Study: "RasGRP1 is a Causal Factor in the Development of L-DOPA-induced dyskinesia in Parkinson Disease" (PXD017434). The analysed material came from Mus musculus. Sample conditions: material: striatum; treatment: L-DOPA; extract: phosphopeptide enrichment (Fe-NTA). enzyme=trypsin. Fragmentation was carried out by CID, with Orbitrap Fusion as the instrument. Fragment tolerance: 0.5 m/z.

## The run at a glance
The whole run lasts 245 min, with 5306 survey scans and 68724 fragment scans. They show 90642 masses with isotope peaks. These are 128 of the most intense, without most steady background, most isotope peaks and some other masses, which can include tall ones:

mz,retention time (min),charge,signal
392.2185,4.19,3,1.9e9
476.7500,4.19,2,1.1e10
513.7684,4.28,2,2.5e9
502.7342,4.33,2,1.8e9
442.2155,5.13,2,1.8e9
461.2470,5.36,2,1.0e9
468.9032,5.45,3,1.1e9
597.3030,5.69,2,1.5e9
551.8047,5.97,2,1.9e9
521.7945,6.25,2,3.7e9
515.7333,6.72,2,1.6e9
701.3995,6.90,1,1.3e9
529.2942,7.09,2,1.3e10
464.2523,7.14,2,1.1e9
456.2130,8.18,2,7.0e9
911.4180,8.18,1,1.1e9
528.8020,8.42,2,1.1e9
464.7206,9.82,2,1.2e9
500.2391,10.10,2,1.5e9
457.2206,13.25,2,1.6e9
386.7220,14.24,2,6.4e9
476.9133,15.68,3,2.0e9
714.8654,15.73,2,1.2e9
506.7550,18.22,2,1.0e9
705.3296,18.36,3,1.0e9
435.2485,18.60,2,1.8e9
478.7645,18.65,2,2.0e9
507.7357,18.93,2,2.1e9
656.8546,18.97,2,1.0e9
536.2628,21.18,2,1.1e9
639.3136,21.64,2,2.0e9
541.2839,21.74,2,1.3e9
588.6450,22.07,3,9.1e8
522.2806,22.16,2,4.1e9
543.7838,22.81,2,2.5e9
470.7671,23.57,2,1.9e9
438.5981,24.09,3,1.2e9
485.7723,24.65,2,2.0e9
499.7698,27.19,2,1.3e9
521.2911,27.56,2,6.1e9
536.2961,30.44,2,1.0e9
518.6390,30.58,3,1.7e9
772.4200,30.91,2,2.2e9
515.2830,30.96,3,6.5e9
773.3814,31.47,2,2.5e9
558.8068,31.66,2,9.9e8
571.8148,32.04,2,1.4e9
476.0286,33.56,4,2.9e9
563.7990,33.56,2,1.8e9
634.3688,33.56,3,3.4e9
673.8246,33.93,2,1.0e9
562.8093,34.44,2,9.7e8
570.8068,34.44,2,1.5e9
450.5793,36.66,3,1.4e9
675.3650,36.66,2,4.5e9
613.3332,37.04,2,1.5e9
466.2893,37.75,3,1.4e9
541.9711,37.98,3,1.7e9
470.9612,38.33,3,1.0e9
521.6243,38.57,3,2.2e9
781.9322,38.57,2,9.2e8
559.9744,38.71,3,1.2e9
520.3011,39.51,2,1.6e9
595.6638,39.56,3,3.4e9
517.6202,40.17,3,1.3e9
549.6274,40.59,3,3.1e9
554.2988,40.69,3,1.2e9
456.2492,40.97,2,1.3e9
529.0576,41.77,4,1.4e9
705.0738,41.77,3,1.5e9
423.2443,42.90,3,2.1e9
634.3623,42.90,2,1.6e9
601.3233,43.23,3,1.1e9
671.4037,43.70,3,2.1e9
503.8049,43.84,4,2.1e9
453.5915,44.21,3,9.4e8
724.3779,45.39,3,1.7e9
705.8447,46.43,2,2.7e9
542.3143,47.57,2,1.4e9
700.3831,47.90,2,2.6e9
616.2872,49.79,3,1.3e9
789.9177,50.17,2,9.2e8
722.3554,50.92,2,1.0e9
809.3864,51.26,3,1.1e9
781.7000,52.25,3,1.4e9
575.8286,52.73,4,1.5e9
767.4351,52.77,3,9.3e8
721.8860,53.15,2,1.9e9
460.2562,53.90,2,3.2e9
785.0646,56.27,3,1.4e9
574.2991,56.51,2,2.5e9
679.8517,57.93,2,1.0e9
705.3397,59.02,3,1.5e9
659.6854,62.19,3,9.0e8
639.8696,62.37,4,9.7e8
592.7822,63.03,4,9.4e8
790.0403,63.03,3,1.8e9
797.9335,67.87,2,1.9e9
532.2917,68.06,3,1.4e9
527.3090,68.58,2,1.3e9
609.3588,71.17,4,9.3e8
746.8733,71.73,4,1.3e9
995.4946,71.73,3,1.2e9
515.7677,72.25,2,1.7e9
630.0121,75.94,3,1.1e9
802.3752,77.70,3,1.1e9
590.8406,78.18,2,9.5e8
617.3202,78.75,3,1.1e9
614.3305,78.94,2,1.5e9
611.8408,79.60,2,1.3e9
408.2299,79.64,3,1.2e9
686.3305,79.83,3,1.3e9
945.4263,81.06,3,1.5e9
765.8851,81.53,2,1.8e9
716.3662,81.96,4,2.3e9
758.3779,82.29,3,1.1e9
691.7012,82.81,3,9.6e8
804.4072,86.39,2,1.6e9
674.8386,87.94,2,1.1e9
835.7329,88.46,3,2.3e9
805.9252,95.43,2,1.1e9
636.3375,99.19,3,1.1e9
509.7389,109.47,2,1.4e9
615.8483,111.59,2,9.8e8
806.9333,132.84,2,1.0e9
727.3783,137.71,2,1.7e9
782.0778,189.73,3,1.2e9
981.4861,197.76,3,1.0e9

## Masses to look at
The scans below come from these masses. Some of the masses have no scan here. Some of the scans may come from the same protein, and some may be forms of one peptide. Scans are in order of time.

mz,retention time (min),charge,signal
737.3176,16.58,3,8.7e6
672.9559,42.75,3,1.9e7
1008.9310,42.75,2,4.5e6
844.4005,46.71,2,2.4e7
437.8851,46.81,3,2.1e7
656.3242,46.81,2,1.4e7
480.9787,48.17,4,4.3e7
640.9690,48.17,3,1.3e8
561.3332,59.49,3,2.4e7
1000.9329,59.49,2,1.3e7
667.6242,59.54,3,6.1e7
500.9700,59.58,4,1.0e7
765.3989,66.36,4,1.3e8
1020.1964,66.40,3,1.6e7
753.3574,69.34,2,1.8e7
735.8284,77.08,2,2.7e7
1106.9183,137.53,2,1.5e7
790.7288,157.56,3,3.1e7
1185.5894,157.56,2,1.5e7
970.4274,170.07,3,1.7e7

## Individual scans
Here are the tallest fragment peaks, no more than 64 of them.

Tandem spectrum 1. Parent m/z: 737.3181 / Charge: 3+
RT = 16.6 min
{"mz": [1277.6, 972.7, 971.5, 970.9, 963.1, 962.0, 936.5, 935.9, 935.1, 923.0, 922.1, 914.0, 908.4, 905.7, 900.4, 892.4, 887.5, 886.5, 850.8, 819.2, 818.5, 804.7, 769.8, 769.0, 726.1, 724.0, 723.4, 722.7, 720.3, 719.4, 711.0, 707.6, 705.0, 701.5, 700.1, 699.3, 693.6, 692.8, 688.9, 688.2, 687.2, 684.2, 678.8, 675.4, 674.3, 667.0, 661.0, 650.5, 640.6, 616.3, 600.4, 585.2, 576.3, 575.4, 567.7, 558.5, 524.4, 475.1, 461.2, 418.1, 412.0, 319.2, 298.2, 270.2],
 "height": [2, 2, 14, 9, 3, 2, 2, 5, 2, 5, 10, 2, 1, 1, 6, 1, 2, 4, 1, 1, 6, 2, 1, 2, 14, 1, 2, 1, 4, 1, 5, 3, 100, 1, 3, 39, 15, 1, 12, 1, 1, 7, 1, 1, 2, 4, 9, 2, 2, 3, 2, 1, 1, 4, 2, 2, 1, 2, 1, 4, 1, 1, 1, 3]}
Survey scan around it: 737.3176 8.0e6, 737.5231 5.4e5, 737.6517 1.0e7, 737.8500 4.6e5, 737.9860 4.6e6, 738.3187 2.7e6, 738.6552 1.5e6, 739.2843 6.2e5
Candidates:
  [TMT6plex]-NHRES[Phospho]NSNQC[Carbamidomethyl]VYAAHN - highly likely, 90%
  [TMT6plex]-NHRESNS[Phospho]NQC[Carbamidomethyl]VYAAHN - less likely, 5%
Localization is not certain.
Fragment assignments (top candidate): y2 (270.2), y5 (575.4), y11 (1277.6), b9^2 (688.9), b10^2 (769.0), b11^2 (818.5), b14^2 (970.9), b15^3 (693.6), b6-H3PO4^2 (475.1), b13-H3PO4^2 (886.5), b14-H3PO4^2 (922.1), b15-H3PO4^3 (661.0), parent-H3PO4^3 (705.0), y5 M+1 (576.3)

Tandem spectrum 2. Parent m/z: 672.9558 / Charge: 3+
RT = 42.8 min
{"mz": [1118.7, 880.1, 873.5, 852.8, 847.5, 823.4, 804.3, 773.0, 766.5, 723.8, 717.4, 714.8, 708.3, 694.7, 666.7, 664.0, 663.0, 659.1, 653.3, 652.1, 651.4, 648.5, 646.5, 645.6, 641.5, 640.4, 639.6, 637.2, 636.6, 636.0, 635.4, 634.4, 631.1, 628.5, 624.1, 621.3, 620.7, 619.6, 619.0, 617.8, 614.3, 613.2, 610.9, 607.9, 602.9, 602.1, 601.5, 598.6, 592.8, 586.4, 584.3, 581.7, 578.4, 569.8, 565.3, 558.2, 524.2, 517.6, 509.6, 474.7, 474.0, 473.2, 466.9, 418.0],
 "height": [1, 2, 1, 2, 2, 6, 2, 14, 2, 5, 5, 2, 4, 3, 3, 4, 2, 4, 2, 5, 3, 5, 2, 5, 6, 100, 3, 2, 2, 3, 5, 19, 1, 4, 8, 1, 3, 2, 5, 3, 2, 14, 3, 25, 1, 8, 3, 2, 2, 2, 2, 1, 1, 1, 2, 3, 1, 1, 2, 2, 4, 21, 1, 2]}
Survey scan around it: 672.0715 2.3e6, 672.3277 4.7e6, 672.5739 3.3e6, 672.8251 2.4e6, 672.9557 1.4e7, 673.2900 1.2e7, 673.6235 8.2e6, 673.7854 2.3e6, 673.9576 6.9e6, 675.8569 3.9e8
Candidates:
  [TMT6plex]-M[Oxidation]HDS[Phospho]HLS[Phospho]SDEPK[TMT6plex] - highly likely, 90%
  [TMT6plex]-M[Oxidation]HDS[Phospho]HLSS[Phospho]DEPK[TMT6plex] - less likely, 5%
Localization is not certain.
Fragment assignments (top candidate): y2 (473.2), y4 (717.4), y5 (804.3), y9^2 (694.7), b9^2 (708.3), b10^2 (773.0), y3-H2O (584.3), b6-H3PO4^2 (474.7), b7-H3PO4^2 (558.2), b9-H3PO4^2 (659.1), b10-H3PO4^2 (723.8), parent-H3PO4^3 (640.4)

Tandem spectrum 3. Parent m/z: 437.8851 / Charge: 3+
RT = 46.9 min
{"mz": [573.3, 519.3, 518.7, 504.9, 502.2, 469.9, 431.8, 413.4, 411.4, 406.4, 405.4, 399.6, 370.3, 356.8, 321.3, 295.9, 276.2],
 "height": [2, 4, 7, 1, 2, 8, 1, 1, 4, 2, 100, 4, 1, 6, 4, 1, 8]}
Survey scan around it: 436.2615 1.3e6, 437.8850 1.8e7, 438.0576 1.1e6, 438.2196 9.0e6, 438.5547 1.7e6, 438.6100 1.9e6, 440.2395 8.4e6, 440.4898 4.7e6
Candidates:
  [TMT6plex]-RWS[Phospho]APETR - almost certain, 98%
Fragment assignments: y2 (276.2), y4 (502.2), b6^2 (518.7), b3-H3PO4^2 (321.3), b4-H3PO4^2 (356.8), b6-H3PO4^2 (469.9)

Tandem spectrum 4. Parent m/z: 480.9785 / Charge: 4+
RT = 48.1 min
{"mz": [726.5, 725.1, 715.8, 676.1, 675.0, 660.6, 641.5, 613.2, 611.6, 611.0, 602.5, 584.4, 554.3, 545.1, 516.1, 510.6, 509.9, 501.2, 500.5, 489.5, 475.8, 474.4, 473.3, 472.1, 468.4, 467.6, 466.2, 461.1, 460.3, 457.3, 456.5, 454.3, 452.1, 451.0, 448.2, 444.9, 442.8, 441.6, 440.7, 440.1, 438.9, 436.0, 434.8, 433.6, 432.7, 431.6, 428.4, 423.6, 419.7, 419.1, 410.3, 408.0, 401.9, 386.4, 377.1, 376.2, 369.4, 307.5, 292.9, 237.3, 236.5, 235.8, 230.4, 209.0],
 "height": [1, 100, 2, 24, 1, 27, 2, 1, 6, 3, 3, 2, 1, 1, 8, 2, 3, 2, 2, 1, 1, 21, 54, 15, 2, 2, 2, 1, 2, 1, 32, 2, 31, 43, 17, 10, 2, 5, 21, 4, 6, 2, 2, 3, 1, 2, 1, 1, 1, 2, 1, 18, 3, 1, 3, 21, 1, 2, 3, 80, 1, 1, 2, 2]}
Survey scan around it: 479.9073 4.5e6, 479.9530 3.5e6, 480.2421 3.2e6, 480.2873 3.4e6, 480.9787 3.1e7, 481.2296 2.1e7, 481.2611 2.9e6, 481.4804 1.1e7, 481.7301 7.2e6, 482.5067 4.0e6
Candidates:
  [TMT6plex]-MHDSHLSS[Phospho]DEPK[TMT6plex] - about even, 40%
  [TMT6plex]-MHDSHLS[Phospho]SDEPK[TMT6plex] - less likely, 35%
  [TMT6plex]-MHDS[Phospho]HLSSDEPK[TMT6plex] - less likely, 20%
Localization is not certain.
Fragment assignments (top candidate): y1 (376.2), y2 (473.3), y2^2 (237.3), b9^2 (660.6), b9^3 (440.7), b10^2 (725.1), b11^3 (516.1), y3-H2O (584.4), b10-H3PO4^2 (676.1), b10-H3PO4^3 (451.0), y8^3 or b9-H3PO4^3 (408.0), parent-H3PO4^4 (456.5), y1 M+1 (377.1), y2 M+1 (474.4)

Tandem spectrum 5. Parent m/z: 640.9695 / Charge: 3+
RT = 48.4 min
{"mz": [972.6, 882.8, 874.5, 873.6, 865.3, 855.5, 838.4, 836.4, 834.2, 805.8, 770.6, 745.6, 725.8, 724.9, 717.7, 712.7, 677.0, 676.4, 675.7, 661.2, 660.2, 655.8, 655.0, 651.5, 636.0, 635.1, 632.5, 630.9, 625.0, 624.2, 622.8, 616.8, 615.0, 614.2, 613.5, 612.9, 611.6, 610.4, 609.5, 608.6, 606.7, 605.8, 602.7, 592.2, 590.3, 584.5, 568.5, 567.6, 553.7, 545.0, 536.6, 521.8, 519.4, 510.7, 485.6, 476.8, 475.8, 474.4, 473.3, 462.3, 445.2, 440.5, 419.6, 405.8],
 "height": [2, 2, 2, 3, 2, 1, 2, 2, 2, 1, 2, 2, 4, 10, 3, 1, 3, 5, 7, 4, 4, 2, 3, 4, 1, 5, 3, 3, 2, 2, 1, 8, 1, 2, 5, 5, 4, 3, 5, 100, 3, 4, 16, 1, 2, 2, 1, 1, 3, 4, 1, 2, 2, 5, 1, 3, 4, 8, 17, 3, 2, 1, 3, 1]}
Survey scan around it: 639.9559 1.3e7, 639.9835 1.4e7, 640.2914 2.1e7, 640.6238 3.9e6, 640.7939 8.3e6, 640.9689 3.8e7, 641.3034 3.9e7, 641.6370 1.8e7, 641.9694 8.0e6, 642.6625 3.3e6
Candidates:
  [TMT6plex]-MHDSHLSS[Phospho]DEPK[TMT6plex] - more likely than not, 65%
  [TMT6plex]-MHDSHLS[Phospho]SDEPK[TMT6plex] - less likely, 30%
Localization is not certain.
Fragment assignments (top candidate): y2 (473.3), y9^2 (655.0), b3 (613.5), b10^2 (724.9), y6-H3PO4 (873.6), y9-H3PO4^2 (605.8), b8-H3PO4^2 (553.7), parent-H3PO4^3 (608.6), y6-H3PO4 M+1 (874.5)

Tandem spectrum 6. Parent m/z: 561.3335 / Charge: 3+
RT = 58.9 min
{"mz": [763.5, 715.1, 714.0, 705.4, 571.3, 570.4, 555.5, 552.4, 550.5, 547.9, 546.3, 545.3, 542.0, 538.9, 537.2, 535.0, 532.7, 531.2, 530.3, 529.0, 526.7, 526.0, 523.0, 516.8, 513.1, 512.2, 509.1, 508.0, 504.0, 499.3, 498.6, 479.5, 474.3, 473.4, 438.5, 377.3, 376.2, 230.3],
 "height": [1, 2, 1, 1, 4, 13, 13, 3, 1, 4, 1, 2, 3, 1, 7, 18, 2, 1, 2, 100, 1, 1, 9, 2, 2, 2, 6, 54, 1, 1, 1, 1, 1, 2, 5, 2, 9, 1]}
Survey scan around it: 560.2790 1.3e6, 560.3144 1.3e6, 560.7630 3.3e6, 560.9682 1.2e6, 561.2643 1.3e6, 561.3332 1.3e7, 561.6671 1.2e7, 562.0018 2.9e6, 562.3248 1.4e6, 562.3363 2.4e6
Candidates:
  [TMT6plex]-SGTLK[TMT6plex]S[Phospho]PPK[TMT6plex] - less likely, 35%
Fragment assignments: y1 (376.2), y3 (570.4), y3-H2O (552.4), b6-H3PO4^2 (508.0), parent-H3PO4^3 (529.0), y1 M+1 (377.3), y3 M+1 (571.3)

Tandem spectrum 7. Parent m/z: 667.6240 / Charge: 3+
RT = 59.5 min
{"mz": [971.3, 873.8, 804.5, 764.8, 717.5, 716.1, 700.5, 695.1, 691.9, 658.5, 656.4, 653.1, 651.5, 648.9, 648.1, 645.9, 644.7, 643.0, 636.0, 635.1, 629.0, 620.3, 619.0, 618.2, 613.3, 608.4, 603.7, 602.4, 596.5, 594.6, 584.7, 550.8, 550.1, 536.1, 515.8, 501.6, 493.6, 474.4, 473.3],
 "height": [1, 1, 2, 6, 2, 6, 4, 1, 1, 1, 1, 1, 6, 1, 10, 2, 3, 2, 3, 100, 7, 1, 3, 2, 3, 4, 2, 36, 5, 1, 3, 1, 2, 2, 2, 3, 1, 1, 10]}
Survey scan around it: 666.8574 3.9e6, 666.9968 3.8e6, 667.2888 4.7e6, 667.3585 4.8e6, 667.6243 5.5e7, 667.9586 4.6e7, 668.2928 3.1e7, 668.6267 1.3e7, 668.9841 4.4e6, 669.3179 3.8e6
Candidates:
  [TMT6plex]-MHDS[Phospho]HLS[Phospho]SDEPK[TMT6plex] - highly likely, 95%
  [TMT6plex]-MHDS[Phospho]HLSS[Phospho]DEPK[TMT6plex] - less likely, 5%
Localization is not certain.
Fragment assignments (top candidate): y2 (473.3), y3 (602.4), b3 (613.3), b6^2 (515.8), b9-H3PO4^2 (651.5), b10-H3PO4^2 (716.1), parent-H3PO4^3 (635.1), y2 M+1 (474.4)

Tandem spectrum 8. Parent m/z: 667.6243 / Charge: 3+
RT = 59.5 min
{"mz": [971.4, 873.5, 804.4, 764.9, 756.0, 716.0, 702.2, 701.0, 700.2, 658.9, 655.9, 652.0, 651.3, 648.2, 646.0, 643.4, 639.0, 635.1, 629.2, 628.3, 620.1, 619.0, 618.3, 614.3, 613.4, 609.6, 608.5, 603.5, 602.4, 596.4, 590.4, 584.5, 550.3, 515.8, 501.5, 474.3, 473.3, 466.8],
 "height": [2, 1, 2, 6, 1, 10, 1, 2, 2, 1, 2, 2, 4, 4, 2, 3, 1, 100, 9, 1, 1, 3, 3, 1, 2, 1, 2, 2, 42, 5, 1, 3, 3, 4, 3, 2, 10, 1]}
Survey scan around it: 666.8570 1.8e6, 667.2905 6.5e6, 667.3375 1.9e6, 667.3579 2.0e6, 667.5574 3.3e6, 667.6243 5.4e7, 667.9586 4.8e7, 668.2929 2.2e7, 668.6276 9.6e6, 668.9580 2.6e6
The same precursor as scan 7 and at about the same time. The peaks in common include that scan's b3, b6^2, y2 and y3.
Candidates:
  [TMT6plex]-MHDS[Phospho]HLS[Phospho]SDEPK[TMT6plex] - highly likely, 85%
Fragment assignments: y2 (473.3), y3 (602.4), b3 (613.4), b6^2 (515.8), y3-H2O (584.5), b7-H3PO4^2 (550.3), b9-H3PO4^2 (651.3), b10-H3PO4^2 (716.0), parent-H3PO4^3 (635.1), y2 M+1 (474.3), y3 M+1 (603.5)

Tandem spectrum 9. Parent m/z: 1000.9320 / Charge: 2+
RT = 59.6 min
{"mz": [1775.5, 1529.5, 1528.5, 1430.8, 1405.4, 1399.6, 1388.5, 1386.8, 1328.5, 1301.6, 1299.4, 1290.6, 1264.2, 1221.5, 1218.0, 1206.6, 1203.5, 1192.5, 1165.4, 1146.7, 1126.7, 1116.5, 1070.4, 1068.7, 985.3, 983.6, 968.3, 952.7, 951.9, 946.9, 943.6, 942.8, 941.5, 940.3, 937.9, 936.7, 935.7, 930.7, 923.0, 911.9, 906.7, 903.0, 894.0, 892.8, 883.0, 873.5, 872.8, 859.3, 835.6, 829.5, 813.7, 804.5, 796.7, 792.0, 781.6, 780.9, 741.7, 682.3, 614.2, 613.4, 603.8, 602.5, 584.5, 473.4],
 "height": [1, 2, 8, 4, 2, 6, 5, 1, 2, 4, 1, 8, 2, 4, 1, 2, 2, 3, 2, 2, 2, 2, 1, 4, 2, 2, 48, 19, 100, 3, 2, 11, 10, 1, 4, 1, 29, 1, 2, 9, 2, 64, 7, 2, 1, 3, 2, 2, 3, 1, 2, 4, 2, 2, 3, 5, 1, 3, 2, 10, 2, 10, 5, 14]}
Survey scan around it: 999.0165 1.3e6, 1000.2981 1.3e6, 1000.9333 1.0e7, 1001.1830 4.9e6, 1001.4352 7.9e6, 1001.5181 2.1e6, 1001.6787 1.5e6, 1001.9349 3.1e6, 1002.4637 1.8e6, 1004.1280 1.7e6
Same neutral mass as scan 7, at another charge and at about the same time. The peaks in common include that scan's b3, y2 and y3.
Candidates:
  [TMT6plex]-MHDS[Phospho]HLS[Phospho]SDEPK[TMT6plex] - highly likely, 90%
  [TMT6plex]-MHDS[Phospho]HLSS[Phospho]DEPK[TMT6plex] - less likely, 5%
Localization is not certain.
Fragment assignments (top candidate): y2 (473.4), y3 (602.5), y5 (804.5), y8 (1221.5), y9 (1388.5), b3 (613.4), b9 (1399.6), b10 (1528.5), y3-H2O (584.5), y6-H3PO4 (873.5), y9-H3PO4 (1290.6), b4-H3PO4 (682.3), b9-H3PO4 (1301.6), b10-H3PO4 (1430.8), parent-H3PO4^2 (951.9), b3 M+1 (614.2), b10 M+1 (1529.5)

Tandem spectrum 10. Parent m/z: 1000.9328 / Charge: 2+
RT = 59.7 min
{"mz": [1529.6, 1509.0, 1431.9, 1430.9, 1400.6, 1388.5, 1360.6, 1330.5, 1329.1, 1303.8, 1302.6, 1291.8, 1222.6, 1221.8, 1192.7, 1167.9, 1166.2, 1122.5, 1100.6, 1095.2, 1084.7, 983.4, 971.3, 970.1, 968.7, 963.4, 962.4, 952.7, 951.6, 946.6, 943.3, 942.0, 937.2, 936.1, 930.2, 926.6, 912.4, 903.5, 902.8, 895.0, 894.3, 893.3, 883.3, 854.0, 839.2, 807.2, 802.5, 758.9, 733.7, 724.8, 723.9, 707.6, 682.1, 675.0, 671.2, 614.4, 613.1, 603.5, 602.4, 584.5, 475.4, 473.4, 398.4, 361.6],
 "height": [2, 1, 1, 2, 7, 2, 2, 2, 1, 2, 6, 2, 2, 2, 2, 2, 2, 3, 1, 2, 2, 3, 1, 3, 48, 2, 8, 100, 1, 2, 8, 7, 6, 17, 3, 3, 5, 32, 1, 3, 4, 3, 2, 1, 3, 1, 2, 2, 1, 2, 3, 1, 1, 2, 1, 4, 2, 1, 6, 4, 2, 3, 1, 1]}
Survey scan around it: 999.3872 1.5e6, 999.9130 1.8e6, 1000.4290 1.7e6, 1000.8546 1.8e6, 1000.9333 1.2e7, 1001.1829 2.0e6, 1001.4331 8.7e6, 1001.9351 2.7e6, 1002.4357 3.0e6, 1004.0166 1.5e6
Candidates:
  [TMT6plex]-MHDS[Phospho]HLSS[Phospho]DEPK[TMT6plex] - about even, 45%
  [TMT6plex]-MHDS[Phospho]HLS[Phospho]SDEPK[TMT6plex] - about even, 40%
Localization is not certain.
Fragment assignments (top candidate): y2 (473.4), y3 (602.4), b3 (613.1), y3-H2O (584.5), y3 M+1 (603.5)

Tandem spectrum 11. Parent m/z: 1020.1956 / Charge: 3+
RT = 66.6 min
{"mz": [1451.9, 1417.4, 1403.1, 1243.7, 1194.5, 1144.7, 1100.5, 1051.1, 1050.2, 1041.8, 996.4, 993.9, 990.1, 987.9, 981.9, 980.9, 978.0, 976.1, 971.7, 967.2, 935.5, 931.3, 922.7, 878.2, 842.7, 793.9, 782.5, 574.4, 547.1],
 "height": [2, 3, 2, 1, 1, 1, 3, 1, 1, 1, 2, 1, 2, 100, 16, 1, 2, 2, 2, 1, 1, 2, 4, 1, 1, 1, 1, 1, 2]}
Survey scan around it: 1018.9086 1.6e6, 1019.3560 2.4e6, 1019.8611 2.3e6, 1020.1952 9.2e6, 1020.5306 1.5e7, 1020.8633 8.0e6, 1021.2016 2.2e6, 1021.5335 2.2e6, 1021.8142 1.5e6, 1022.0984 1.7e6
Candidates:
  [TMT6plex]-SQEPISNDQK[TMT6plex]VS[Phospho]DDDK[TMT6plex]EK[TMT6plex] - highly likely, 85%
Fragment assignments: b8 (1100.5), parent-H3PO4^3 (987.9)

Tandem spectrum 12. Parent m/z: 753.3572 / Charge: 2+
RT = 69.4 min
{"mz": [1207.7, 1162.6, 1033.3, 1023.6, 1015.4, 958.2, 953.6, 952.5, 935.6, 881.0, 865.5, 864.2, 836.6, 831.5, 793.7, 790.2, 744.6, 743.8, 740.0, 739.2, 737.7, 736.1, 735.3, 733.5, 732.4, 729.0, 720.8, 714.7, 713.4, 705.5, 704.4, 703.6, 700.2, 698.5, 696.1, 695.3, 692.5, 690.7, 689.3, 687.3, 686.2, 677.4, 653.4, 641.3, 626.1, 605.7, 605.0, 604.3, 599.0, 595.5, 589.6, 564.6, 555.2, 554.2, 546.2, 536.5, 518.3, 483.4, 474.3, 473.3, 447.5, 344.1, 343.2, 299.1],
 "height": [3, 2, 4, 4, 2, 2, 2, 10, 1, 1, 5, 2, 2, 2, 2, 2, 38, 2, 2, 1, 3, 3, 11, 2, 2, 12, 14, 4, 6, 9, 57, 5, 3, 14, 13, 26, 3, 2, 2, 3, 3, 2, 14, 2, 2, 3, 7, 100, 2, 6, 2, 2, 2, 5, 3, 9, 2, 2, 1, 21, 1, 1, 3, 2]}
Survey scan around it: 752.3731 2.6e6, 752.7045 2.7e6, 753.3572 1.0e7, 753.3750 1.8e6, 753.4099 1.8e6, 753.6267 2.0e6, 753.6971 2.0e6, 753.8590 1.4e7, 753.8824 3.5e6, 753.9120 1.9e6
Candidates: unassigned

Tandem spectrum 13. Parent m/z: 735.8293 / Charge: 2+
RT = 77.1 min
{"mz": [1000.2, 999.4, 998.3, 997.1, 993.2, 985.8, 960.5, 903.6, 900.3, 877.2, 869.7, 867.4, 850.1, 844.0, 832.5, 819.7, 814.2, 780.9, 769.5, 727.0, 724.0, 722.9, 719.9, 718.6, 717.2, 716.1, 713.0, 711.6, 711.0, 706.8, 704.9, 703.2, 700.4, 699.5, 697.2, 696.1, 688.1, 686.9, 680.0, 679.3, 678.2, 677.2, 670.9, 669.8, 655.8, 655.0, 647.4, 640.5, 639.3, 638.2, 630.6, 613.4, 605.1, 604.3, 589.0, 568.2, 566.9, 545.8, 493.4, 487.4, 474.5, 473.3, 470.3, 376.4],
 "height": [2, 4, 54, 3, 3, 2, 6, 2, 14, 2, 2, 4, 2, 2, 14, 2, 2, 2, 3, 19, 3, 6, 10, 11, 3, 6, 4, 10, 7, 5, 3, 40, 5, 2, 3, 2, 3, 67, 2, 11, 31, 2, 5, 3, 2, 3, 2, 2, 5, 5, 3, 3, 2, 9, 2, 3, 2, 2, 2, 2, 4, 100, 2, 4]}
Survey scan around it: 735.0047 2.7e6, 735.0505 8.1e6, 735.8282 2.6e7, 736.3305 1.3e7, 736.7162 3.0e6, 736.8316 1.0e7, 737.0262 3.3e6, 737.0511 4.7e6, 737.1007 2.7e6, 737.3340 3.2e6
Candidates:
  [Acetyl]-AS[Phospho]TEGANNMPK[TMT6plex] - about even, 60%
  [Acetyl]-AST[Phospho]EGANNMPK[TMT6plex] - less likely, 35%
Localization is not certain.
Fragment assignments (top candidate): y1 (376.4), y2 (473.3), y3 (604.3), y4 (718.6), y5 (832.5), y7 (960.5), b5 (568.2), b6 (639.3), b8 (867.4), b9 (998.3), y4-H2O (700.4), b5-H3PO4 (470.3), b9-H3PO4 (900.3), parent-H3PO4^2 (686.9), parent-H2O^2 (727.0), y2 M+1 (474.5), b6 M+1 (640.5), b9 M+1 (999.4)

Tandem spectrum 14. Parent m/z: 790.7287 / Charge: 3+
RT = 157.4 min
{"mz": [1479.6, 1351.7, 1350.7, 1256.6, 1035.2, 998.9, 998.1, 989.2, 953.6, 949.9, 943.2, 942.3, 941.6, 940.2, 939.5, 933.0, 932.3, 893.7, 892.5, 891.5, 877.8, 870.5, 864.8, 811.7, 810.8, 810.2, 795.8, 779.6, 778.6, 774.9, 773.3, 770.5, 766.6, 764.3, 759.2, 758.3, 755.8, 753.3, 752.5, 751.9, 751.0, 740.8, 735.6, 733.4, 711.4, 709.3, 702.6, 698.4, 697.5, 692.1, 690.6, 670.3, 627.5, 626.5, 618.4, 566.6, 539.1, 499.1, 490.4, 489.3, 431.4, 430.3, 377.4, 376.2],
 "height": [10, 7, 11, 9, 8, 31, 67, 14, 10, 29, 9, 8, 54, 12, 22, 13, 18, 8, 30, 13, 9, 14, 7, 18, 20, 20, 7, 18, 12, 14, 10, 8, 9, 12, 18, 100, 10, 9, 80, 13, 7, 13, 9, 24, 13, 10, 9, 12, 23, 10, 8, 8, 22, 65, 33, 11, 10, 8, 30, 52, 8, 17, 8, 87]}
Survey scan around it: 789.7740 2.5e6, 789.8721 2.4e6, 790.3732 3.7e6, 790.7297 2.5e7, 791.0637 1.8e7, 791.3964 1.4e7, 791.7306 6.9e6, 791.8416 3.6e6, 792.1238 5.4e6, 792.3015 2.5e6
Candidates:
  [TMT6plex]-SLPVALES[Phospho]DEETGDELK[TMT6plex] - almost certain, 99%
Fragment assignments: y1 (376.2), y2 (489.3), y3 (618.4), y4 (733.4), y6 (891.5), b2 (430.3), b4 (626.5), b5 (697.5), b7 (939.5), b10 (1350.7), b11 (1479.6), b11^2 (740.8), b15^2 (941.6), b16^2 (998.1), y5-NH3 (773.3), b13-H3PO4^2 (770.5), b15-H3PO4^2 (892.5), b15-H2O^2 (932.3), b16-H2O^2 (989.2), a3 (499.1), parent-H3PO4^3 (758.3), b4 M+1 (627.5), b5 M+1 (698.4), b10 M+1 (1351.7)

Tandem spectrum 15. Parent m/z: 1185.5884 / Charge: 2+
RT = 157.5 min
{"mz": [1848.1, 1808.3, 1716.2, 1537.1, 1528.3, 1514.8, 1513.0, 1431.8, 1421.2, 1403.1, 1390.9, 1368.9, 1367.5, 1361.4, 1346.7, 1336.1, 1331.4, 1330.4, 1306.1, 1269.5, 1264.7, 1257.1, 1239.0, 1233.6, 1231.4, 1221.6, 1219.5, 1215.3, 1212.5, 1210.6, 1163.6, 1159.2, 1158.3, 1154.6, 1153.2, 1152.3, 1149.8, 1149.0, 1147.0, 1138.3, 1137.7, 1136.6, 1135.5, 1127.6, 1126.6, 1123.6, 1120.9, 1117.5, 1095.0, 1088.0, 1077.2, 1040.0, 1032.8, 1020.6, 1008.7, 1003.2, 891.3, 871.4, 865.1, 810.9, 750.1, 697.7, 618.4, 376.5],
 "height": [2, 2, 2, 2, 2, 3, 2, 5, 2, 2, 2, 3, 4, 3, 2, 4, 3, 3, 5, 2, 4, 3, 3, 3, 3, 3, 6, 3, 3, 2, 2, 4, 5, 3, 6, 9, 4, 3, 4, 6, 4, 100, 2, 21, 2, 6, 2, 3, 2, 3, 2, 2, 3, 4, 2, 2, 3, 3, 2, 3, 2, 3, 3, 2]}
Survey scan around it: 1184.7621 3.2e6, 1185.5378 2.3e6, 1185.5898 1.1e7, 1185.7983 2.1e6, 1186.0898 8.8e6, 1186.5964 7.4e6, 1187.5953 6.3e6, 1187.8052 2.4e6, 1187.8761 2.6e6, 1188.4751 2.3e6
The same neutral mass as scan 14, at another charge and at about the same time. The peaks in common include scan 14's b5, y1 and y3.
Candidates:
  [TMT6plex]-SLPVALES[Phospho]DEETGDELK[TMT6plex] - almost certain, 98%
Fragment assignments: y1 (376.5), y3 (618.4), y7 (1020.6), y8 (1149.8), y9 (1264.7), y10 (1431.8), b5 (697.7), b9 (1221.6), b8-H3PO4 (1008.7), b9-H3PO4 (1123.6), parent-H3PO4^2 (1136.6)

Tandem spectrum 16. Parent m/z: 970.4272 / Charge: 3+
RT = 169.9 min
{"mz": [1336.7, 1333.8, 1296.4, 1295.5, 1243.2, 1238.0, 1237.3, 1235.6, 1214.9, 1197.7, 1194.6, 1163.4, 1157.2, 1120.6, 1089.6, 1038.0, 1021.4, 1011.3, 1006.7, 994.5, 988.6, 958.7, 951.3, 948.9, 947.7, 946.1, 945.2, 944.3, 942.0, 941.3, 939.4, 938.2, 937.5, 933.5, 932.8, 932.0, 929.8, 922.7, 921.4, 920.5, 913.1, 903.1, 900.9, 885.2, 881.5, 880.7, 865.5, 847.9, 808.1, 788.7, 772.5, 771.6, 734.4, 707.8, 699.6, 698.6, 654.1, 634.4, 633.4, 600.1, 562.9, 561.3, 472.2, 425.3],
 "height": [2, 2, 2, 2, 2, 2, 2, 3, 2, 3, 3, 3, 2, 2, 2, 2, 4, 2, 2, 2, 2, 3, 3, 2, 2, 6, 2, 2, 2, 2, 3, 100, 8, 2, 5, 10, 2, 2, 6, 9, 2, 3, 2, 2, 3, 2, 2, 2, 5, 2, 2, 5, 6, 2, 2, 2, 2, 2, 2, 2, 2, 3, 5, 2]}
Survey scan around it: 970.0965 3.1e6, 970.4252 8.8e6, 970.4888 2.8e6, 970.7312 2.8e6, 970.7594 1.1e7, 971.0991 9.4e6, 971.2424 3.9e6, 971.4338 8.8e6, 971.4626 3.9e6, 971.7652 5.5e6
Candidates:
  [TMT6plex]-LEPSDLS[Phospho]EDSEYDSIWTAHSYR - highly likely, 85%
  [TMT6plex]-LEPS[Phospho]DLSEDSEYDSIWTAHSYR - less likely, 10%
Localization is not certain.
Fragment assignments (top candidate): y3 (425.3), y5 (633.4), y6 (734.4), y7 (920.5), y9 (1120.6), y10 (1235.6), y14^2 (865.5), b19^2 (1243.2), b9-H3PO4 (1197.7), parent-H3PO4^3 (938.2), y7 M+1 (921.4)

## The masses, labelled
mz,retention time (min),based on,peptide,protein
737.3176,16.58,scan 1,[TMT6plex]-NHRES[Phospho]NSNQC[Carbamidomethyl]VYAAHN (site uncertain),Slc1a2
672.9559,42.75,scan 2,[TMT6plex]-M[Oxidation]HDS[Phospho]HLS[Phospho]SDEPK[TMT6plex] (site uncertain),Slc1a2
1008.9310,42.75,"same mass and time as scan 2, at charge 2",[TMT6plex]-M[Oxidation]HDS[Phospho]HLS[Phospho]SDEPK[TMT6plex] (site uncertain),Slc1a2
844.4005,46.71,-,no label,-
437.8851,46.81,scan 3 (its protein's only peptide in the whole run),[TMT6plex]-RWS[Phospho]APETR,Atxn1 (rests on one peptide)
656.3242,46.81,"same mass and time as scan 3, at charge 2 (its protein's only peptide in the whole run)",[TMT6plex]-RWS[Phospho]APETR,Atxn1 (rests on one peptide)
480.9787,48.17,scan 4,[TMT6plex]-MHDSHLSS[Phospho]DEPK[TMT6plex] (site uncertain),Slc1a2
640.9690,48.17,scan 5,[TMT6plex]-MHDSHLSS[Phospho]DEPK[TMT6plex] (site uncertain),Slc1a2
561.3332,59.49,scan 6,[TMT6plex]-SGTLK[TMT6plex]S[Phospho]PPK[TMT6plex] (only a guess),"Arhgef7, if the peptide is right"
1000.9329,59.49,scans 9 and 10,[TMT6plex]-MHDS[Phospho]HLS[Phospho]SDEPK[TMT6plex] (site uncertain),Slc1a2
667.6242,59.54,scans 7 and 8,[TMT6plex]-MHDS[Phospho]HLS[Phospho]SDEPK[TMT6plex] (site uncertain),Slc1a2
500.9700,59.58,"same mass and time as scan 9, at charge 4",[TMT6plex]-MHDS[Phospho]HLS[Phospho]SDEPK[TMT6plex] (site uncertain),Slc1a2
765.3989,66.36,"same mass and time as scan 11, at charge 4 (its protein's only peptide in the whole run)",[TMT6plex]-SQEPISNDQK[TMT6plex]VS[Phospho]DDDK[TMT6plex]EK[TMT6plex],Mtdh (rests on one peptide)
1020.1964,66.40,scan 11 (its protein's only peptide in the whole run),[TMT6plex]-SQEPISNDQK[TMT6plex]VS[Phospho]DDDK[TMT6plex]EK[TMT6plex],Mtdh (rests on one peptide)
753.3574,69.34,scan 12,no label,-
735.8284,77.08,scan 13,[Acetyl]-AS[Phospho]TEGANNMPK[TMT6plex] (site uncertain),Slc1a2
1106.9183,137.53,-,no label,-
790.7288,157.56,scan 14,[TMT6plex]-SLPVALES[Phospho]DEETGDELK[TMT6plex],Jph3
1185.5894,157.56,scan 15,[TMT6plex]-SLPVALES[Phospho]DEETGDELK[TMT6plex],Jph3
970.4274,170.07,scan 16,[TMT6plex]-LEPSDLS[Phospho]EDSEYDSIWTAHSYR (site uncertain),Arhgef7

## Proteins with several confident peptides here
- Scans 1, 2, 4, 5, 7, 8, 9, 10 and 13: 3 peptides of Excitatory amino acid transporter 2 (Slc1a2, P43006). These scans cover residues 2-12, 18-29 and 526-541 of its 572 residues.